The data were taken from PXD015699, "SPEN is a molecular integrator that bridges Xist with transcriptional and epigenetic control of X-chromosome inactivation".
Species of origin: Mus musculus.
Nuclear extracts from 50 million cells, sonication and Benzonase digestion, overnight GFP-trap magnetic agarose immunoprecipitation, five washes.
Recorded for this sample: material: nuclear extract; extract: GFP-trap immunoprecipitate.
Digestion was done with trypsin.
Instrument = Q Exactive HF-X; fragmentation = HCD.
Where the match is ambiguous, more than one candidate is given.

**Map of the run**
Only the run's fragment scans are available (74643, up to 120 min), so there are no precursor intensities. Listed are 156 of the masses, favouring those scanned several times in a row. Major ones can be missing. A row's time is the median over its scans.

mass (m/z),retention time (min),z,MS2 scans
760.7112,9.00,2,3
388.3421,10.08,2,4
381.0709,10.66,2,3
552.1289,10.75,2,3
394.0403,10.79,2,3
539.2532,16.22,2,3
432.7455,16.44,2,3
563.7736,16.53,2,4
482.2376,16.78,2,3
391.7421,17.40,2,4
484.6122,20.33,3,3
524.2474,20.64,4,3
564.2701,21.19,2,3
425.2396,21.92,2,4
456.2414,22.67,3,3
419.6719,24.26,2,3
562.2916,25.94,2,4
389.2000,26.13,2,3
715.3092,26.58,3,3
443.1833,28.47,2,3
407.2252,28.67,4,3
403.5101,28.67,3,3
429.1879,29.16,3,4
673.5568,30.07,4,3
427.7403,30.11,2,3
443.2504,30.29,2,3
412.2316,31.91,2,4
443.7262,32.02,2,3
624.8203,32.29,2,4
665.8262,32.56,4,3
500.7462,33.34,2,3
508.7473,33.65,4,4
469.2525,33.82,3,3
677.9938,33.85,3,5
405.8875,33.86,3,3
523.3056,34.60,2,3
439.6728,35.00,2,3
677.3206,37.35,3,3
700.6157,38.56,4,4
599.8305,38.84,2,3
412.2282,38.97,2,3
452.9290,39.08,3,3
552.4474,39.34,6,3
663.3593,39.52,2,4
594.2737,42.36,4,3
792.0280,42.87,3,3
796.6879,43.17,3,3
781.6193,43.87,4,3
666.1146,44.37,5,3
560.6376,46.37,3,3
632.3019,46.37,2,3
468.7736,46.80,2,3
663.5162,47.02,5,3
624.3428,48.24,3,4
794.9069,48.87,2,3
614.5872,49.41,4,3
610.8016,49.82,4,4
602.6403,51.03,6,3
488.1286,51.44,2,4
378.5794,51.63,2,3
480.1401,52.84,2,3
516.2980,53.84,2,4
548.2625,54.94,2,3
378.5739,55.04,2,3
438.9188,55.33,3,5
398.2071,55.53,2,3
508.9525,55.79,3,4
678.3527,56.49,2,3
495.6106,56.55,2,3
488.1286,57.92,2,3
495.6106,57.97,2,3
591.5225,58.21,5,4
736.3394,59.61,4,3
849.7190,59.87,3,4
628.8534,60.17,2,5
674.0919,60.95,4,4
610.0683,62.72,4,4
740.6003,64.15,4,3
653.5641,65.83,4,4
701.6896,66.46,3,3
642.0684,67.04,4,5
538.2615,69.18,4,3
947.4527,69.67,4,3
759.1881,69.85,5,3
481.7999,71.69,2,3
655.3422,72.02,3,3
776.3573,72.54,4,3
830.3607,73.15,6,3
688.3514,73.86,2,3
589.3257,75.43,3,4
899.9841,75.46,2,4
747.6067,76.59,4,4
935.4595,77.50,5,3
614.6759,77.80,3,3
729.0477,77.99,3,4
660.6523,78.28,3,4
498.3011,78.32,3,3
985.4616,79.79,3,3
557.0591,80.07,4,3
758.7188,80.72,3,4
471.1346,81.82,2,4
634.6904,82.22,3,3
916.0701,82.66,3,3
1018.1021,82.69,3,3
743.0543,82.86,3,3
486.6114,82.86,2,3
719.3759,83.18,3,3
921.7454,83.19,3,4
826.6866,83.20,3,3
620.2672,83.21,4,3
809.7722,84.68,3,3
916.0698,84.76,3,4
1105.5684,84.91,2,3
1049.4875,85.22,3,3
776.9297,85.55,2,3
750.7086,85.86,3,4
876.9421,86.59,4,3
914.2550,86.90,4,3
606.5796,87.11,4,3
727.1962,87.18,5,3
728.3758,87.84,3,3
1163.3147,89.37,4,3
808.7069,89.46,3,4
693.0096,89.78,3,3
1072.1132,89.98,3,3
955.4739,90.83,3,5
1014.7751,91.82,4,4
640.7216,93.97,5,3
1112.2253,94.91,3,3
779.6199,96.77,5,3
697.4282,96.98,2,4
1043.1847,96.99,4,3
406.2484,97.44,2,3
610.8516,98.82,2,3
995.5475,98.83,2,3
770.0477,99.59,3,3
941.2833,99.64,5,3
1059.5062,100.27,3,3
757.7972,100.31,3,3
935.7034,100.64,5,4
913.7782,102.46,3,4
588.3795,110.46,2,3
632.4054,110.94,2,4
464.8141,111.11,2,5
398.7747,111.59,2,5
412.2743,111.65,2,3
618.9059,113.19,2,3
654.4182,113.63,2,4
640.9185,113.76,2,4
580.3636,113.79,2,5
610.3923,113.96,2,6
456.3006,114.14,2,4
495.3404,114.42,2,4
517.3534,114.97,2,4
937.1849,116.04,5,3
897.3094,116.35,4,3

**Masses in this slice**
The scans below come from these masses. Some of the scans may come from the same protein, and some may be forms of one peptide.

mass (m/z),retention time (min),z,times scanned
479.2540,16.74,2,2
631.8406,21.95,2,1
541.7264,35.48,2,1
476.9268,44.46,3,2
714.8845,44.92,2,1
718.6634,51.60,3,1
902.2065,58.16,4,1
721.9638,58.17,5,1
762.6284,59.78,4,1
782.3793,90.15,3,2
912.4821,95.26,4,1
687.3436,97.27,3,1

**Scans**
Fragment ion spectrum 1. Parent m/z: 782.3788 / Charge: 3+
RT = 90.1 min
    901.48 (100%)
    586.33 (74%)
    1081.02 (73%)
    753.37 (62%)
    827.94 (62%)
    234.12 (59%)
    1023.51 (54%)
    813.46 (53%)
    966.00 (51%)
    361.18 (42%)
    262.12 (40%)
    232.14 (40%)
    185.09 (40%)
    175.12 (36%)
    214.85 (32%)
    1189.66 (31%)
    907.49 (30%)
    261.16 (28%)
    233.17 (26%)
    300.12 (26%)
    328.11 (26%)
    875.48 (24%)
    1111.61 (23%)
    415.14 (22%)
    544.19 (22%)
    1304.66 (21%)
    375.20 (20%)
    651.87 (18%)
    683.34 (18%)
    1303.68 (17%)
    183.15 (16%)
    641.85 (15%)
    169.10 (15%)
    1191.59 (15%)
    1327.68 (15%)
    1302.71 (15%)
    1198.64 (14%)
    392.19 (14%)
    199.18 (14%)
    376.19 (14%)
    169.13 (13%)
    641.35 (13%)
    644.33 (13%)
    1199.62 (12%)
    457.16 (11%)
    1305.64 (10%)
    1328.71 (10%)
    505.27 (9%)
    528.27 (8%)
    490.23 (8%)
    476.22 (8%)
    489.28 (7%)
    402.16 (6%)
Proposed peptide: SPDDEFMNKLIYFLRDEGR (0.99)
Interpreted peaks:
ion	m/z
y1+	175.12
y2+	232.14
y3+	361.18
y4+	476.22
y8++	528.27
y10++	641.35
y13++	827.94
y14++	901.48
y15++	966.00
y16++	1023.51
y17++	1081.02
y18+++	753.37
b2+	185.09
b3+	300.12
b4+	415.14
b5+	544.19
int(FL-CO)	233.17
int(FL)	261.16
int(PDD)	328.11
int(PDDE)	457.16
y10++ iso1	641.85

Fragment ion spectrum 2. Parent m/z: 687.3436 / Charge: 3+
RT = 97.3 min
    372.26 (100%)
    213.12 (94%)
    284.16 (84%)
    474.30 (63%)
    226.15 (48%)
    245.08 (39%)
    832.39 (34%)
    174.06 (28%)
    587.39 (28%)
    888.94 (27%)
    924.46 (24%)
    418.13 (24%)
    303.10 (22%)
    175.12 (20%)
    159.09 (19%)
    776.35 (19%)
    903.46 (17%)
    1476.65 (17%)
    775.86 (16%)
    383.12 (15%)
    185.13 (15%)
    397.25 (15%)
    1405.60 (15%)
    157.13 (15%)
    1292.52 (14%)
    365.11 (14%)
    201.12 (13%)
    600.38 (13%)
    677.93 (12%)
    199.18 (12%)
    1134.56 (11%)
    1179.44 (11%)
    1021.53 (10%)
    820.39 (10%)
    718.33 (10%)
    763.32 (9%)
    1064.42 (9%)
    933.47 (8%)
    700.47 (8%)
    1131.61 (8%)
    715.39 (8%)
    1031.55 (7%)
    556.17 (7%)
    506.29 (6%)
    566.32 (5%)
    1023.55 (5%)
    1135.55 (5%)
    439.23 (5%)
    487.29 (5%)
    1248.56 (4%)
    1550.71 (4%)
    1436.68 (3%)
Proposed peptide: (ac)-AVALLDDWCKGMDLDPKK (0.99)
Interpreted peaks:
ion	m/z
y3+	372.26
y4+	487.29
y5+	600.38
y6+	715.39
y8+	903.46
y9+	1031.55
y10+	1134.56
y12++	718.33
y13+	1550.71
y13++	775.86
y14++	832.39
y15++	888.94
y16++	924.46
b2+	213.12
b3+	284.16
b4+	397.25
a2+	185.13
int(PK)	226.15
imm. W	159.09
y13++ iso1	776.35

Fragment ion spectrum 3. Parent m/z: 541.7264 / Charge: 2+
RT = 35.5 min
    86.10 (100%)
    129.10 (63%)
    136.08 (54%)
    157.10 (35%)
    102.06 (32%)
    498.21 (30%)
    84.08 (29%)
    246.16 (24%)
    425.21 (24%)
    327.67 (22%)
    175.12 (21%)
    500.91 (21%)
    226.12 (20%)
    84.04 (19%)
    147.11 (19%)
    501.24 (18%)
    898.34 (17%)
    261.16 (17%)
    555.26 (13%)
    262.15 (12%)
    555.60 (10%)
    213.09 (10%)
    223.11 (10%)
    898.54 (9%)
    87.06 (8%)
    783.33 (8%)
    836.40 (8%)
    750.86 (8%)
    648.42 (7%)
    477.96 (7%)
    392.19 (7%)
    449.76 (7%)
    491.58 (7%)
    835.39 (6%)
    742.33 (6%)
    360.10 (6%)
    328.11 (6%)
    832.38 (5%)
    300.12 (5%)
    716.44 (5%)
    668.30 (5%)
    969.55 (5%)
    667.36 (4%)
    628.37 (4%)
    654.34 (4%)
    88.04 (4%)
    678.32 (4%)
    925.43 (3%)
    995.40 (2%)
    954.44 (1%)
Proposed peptide: SPDDEFMNK (0.99)
Interpreted peaks:
ion	m/z
y1+	147.11
y2+	261.16
y3+	392.19
y5+	668.30
y6+	783.33
y7+	898.34
y8+	995.40
y8++	498.21
b3+	300.12
y1-H2O+	129.10
a2+	157.10
imm. E-H2O	84.04
imm. K-NH3	84.08
imm. N	87.06
imm. D	88.04
imm. E	102.06

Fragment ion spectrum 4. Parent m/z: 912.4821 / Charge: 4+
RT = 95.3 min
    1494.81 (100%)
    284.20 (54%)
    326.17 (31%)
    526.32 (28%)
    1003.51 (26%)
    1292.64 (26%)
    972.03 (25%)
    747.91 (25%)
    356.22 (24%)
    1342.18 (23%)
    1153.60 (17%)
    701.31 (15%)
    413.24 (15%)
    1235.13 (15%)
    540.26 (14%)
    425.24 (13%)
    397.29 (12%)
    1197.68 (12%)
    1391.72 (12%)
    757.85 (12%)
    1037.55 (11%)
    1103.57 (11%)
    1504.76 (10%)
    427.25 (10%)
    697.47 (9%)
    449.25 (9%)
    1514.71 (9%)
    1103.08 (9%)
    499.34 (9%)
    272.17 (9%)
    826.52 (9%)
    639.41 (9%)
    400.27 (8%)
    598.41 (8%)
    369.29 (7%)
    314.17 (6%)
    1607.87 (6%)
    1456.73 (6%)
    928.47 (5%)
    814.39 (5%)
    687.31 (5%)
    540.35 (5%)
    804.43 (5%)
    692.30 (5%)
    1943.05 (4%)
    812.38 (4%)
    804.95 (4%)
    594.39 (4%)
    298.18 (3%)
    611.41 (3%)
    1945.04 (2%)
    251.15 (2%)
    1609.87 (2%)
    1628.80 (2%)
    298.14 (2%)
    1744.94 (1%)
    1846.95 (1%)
Proposed peptide: AVLIELPEVVDYTMMPTHIPAEGGAWEVVVKPR (0.99)
Interpreted peaks:
ion	m/z
y2+	272.17
y3+	400.27
y4+	499.34
y5+	598.41
y6+	697.47
y7+	826.52
y11+	1197.68
y14+	1494.81
y14++	747.91
y15+	1607.87
y16+	1744.94
y18+	1943.05
y18++	972.03
y19++	1037.55
y20++	1103.08
y21++	1153.60
y22++	1235.13
y23++	1292.64
y24++	1342.18
y25++	1391.72
y27++	1504.76
y27+++	1003.51
b3+	284.20
b4+	397.29
b5+	526.32
b6+	639.41
a4+	369.29
a6+	611.41
int(HI)	251.15
int(VVD)	314.17
int(PEV)	326.17
int(LIE)	356.22
int(PEVV)	425.24
int(EVVV)	427.25
int(PTHI)	449.25

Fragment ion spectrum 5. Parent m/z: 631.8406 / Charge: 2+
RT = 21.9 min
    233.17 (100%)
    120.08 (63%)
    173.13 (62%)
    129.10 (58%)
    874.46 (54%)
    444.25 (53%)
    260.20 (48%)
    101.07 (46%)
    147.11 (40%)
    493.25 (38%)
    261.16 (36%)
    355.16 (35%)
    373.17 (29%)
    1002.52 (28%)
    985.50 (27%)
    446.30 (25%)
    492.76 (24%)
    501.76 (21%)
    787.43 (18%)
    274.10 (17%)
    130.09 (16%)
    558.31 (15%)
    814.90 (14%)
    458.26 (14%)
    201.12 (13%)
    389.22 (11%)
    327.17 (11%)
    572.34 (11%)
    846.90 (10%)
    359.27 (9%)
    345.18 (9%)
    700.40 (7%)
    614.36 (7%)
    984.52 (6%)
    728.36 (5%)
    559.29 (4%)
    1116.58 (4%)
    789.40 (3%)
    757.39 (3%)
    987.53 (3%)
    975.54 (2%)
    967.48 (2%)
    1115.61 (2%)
Proposed peptide: FLQSSQKPAEK (0.99)
Interpreted peaks:
ion	m/z
y1+	147.11
y4+	444.25
y5+	572.34
y6+	700.40
y7+	787.43
y8+	874.46
y9+	1002.52
y9++	501.76
y10+	1115.61
y10++	558.31
b2+	261.16
b3+	389.22
b9+	987.53
b10+	1116.58
y1-H2O+	129.10
y1-NH3+	130.09
y9-H2O+	984.52
y9-NH3+	985.50
y9-H2O++	492.76
y9-NH3++	493.25
a2+	233.17
imm. Q	101.07
imm. F	120.08

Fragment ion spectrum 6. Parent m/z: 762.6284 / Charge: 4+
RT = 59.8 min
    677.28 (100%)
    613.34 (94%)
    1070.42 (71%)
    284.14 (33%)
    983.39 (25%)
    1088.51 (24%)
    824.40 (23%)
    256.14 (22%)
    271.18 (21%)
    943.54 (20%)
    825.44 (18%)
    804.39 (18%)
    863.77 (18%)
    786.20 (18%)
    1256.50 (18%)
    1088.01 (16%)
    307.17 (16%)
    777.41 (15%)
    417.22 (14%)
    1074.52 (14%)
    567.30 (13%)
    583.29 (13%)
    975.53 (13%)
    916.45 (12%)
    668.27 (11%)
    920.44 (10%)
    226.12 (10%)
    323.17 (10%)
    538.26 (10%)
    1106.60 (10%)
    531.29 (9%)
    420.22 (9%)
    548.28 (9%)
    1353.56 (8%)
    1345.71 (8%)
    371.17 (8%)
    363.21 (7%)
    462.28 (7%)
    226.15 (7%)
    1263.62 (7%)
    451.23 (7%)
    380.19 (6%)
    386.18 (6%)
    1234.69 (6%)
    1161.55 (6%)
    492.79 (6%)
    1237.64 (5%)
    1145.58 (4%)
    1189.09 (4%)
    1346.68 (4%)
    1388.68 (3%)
Proposed peptide: GAWAVSHPNPKEIEAQDSQEFLPVAGNR (0.90)
Interpreted peaks:
ion	m/z
y4+	417.22
y6+	613.34
y6++	307.17
b4+	386.18
b9+	920.44
b11+	1145.58
b20++	1088.01
b21++	1161.55
b20++ iso1	1088.51
Further peaks fit a co-eluting peptide: YQKYPFWPAVVK/2 at m/z 763.41, with b3+ 420.22, b4+ 583.29, y8+ 943.54, y9+ 1106.60

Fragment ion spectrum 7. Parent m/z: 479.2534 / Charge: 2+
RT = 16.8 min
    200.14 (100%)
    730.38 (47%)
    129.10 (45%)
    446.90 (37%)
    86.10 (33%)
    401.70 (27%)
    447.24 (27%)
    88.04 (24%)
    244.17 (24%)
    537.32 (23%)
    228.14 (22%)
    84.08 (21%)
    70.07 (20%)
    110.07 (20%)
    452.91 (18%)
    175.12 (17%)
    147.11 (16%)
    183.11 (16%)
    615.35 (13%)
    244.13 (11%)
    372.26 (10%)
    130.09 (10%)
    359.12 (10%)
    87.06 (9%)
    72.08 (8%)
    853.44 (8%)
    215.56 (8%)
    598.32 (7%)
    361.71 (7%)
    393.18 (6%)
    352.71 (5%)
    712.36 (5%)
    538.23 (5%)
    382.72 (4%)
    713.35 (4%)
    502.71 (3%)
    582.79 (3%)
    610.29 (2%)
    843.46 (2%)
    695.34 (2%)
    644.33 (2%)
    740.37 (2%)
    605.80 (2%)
Proposed peptide: NLDQDKPK (0.99)
Interpreted peaks:
ion	m/z
y1+	147.11
y2+	244.17
y3+	372.26
y5+	615.35
y6+	730.38
y7+	843.46
b2+	228.14
y1-H2O+	129.10
y1-NH3+	130.09
y5-NH3+	598.32
y6-H2O+	712.36
y6-NH3+	713.35
a1+	87.06
a2+	200.14
int(DK)	244.13
int(DQD)	359.12
imm. P	70.07
imm. K-NH3	84.08
imm. L/I	86.10
imm. D	88.04

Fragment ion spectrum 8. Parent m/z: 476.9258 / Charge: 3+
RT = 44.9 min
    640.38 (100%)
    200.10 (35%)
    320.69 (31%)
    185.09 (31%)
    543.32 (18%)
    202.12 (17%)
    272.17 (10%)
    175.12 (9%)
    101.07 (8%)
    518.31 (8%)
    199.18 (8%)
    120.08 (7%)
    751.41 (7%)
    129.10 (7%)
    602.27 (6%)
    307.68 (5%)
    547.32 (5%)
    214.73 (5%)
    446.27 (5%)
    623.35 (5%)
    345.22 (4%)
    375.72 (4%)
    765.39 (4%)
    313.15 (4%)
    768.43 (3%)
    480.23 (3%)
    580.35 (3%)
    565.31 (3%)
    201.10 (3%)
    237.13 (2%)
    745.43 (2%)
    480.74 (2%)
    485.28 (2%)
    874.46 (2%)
Proposed peptide: HVLSQVSMTTGLR (0.90)
Interpreted peaks:
ion	m/z
y1+	175.12
y3+	345.22
y4+	446.27
y5+	547.32
y7+	765.39
b2+	237.13
b5+	565.31
b7+	751.41
imm. Q	101.07

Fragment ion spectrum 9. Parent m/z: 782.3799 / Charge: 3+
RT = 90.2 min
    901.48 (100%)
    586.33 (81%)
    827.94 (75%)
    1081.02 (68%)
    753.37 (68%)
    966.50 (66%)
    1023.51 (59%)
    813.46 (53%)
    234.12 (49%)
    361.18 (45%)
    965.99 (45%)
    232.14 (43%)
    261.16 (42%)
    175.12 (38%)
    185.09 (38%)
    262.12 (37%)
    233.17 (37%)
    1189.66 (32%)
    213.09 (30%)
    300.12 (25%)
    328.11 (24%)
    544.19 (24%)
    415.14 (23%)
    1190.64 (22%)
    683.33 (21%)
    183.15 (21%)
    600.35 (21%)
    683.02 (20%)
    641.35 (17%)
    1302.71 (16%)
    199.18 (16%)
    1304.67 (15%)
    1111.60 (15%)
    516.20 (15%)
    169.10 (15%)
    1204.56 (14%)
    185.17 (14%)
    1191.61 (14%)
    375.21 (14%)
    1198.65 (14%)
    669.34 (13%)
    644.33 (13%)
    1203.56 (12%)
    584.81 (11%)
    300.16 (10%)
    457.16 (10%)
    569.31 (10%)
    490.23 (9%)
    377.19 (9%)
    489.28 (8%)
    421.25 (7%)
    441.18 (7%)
Same precursor as scan 1 and at about the same time. Shared peaks include that scan's y3+, y10++, y13++, y14++, y15++, y16++, y17++ and y18+++.
Proposed peptide: SPDDEFMNKLIYFLRDEGR (0.99)
Interpreted peaks:
ion	m/z
y1+	175.12
y2+	232.14
y3+	361.18
y9++	584.81
y10++	641.35
y13++	827.94
y14++	901.48
y15++	965.99
y16++	1023.51
y17++	1081.02
y18+++	753.37
b2+	185.09
b3+	300.12
b4+	415.14
b5+	544.19
int(PD)	213.09
int(FL-CO)	233.17
int(FL)	261.16
int(PDD)	328.11
int(PDDE)	457.16
y15++ iso1	966.50

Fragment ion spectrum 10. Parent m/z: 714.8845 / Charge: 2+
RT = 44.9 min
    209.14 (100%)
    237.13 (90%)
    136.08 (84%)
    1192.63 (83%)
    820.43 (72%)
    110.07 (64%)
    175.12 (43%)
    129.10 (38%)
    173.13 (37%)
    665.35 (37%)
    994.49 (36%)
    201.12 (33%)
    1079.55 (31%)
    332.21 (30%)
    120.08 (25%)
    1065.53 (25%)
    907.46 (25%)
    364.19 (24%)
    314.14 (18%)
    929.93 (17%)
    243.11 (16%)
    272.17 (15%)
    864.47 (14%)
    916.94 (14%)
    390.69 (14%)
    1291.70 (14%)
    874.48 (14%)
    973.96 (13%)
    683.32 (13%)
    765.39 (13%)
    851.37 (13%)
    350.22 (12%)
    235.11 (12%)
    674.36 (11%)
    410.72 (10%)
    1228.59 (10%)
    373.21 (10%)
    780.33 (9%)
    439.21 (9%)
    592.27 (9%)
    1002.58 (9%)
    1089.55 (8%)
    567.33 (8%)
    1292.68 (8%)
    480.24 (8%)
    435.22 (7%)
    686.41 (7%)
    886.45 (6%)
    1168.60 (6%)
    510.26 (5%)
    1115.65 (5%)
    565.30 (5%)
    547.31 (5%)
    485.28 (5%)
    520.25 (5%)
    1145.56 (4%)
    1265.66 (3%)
The same neutral mass as scan 8, in a different charge state and at about the same time. Recurring here: scan 8's b2+, b5+, y1+ and y7+.
Proposed peptide: HVLSQVSMTTGLR (0.99)
Interpreted peaks:
ion	m/z
y1+	175.12
y7+	765.39
y8+	864.47
y10+	1079.55
y11+	1192.63
y12+	1291.70
b2+	237.13
b3+	350.22
b5+	565.30
b3-H2O+	332.21
a2+	209.14
int(TTGL)	373.21
imm. H	110.07

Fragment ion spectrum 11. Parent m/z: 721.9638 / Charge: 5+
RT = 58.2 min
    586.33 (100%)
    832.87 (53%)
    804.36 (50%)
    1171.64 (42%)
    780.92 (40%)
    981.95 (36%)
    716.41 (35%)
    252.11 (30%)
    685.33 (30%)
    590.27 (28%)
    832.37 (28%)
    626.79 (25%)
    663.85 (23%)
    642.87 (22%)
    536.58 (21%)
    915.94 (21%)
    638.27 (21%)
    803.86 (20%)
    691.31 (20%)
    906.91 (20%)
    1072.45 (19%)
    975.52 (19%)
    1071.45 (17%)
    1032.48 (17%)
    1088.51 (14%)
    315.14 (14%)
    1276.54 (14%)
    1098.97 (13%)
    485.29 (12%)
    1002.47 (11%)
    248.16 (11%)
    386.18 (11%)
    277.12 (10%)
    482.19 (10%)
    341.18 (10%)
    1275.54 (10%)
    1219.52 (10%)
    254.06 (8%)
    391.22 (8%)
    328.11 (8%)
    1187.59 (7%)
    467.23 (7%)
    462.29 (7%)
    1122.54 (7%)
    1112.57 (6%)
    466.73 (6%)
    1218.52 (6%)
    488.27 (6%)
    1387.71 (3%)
Relative to scan 6, this peptide measures about 558.30 Da heavier. Shared peaks include that scan's b4+. Shifted by that mass, divided by the ion's charge: scan 6's y4+ to 975.52 (y9+ here), y6+ to 1171.64 (y11+ here), y6++ to 586.33 (y11++ here).
Proposed peptide: GAWAVSHPNPKEIEAQDSQEFLPVAGNRDTLTK (0.90)
Interpreted peaks:
ion	m/z
y2+	248.16
y4+	462.29
y9+	975.52
y9++	488.27
y11+	1171.64
y11++	586.33
y11+++	391.22
y12++	642.87
y13++	716.41
y14++	780.92
b3+	315.14
b4+	386.18
b13+	1387.71
b17++	915.94
Further peaks fit a co-eluting peptide: GRDNFPGPDDFGPEEGFDASDEAARGR/4 at m/z 721.07, with b5+ 590.27, b10+ 1071.45, b11+ 1218.52, b12+ 1275.54

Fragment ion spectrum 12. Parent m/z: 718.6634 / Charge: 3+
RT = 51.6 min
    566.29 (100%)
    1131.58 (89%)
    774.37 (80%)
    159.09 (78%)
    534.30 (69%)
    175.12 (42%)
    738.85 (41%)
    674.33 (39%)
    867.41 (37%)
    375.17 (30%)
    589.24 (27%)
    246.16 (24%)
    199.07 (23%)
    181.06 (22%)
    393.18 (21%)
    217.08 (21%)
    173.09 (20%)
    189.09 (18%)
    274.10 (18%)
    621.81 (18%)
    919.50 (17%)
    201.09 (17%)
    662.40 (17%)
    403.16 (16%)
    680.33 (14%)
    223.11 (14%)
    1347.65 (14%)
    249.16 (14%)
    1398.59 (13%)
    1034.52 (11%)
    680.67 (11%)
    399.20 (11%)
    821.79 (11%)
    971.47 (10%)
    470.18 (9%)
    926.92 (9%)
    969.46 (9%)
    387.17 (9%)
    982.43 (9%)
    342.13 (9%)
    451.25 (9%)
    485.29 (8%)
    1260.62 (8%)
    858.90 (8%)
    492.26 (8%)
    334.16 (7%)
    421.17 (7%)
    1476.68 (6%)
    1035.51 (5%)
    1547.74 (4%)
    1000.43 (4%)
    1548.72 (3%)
Proposed peptide: ESGFWAESEPDEQKPYVR (0.99)
Interpreted peaks:
ion	m/z
y1+	175.12
y4+	534.30
y5+	662.40
y7+	919.50
y8+	1034.52
y9+	1131.58
y9++	566.29
y10+	1260.62
y11+	1347.65
y11++	674.33
y12+	1476.68
y12++	738.85
y13+	1547.74
y13++	774.37
y14++	867.41
y16++	969.46
b2+	217.08
b3+	274.10
b4+	421.17
y7-H2O++	451.25
y10-H2O++	621.81
y14-NH3++	858.90
b2-H2O+	199.07
b4-H2O+	403.16
b5-H2O+	589.24
a2+	189.09
a4+	393.18
int(AE-CO)	173.09
int(AE)	201.09
int(FW)	334.16
int(EPD)	342.13
int(WAE)	387.17
int(PDEQ)	470.18
imm. W	159.09

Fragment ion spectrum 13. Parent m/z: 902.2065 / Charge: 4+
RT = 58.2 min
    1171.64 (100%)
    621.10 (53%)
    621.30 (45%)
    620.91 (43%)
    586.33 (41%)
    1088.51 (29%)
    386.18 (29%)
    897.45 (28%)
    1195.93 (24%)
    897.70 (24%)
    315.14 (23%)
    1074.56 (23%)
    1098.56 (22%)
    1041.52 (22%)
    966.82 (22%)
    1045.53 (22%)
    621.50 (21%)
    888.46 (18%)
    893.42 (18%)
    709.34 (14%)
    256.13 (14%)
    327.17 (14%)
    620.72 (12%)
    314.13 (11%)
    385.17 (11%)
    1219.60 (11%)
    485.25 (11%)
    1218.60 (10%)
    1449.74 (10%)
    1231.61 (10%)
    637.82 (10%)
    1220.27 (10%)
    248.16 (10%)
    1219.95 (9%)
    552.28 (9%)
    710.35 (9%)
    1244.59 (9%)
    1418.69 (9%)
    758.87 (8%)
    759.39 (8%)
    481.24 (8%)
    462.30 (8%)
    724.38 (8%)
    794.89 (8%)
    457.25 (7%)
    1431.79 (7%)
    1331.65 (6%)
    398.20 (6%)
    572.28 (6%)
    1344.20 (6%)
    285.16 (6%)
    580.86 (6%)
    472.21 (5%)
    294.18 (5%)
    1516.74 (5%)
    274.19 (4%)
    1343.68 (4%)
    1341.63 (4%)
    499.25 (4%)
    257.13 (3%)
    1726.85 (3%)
The same neutral mass as scan 11, in a different charge state and at about the same time. Shared peaks include that scan's b3+, b4+, y2+, y4+, y11+ and y11++.
Proposed peptide: GAWAVSHPNPKEIEAQDSQEFLPVAGNRDTLTK (0.90)
Interpreted peaks:
ion	m/z
y2+	248.16
y4+	462.30
y11+	1171.64
y11++	586.33
y13+	1431.79
y16++	888.46
y19++	1045.53
y24++	1343.68
b3+	315.14
b4+	386.18
b5+	485.25
b6+	572.28
b7+	709.34
b12++	637.82
b14+	1516.74
b14++	758.87
a5+	457.25
p-H2O++++	897.70

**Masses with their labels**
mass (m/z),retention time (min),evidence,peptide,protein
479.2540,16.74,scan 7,NLDQDKPK,Pnma5
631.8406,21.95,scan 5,FLQSSQKPAEK,Pnma5
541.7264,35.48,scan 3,SPDDEFMNK,Pnma5
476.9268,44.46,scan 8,HVLSQVSMTTGLR,Pnma5
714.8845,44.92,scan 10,HVLSQVSMTTGLR,Pnma5
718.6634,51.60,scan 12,ESGFWAESEPDEQKPYVR,Pnma5
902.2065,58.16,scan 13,GAWAVSHPNPKEIEAQDSQEFLPVAGNRDTLTK,Pnma5
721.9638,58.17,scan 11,GAWAVSHPNPKEIEAQDSQEFLPVAGNRDTLTK,Pnma5
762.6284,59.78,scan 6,GAWAVSHPNPKEIEAQDSQEFLPVAGNR,Pnma5
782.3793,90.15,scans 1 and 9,SPDDEFMNKLIYFLRDEGR,Pnma5
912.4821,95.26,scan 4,AVLIELPEVVDYTMMPTHIPAEGGAWEVVVKPR,Pnma5
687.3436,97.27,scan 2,(ac)-AVALLDDWCKGMDLDPKK,Pnma5

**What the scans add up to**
- Scans 1, 2, 3, 4, 5, 6, 7, 8, 9, 10, 11, 12 and 13: 10 peptides of Paraneoplastic antigen-like protein 5 (Pnma5, Q5DTT8). These scans cover residues 2-19, 64-115, 138-145, 249-259, 292-304, 398-415 and 424-456 of its 618 residues.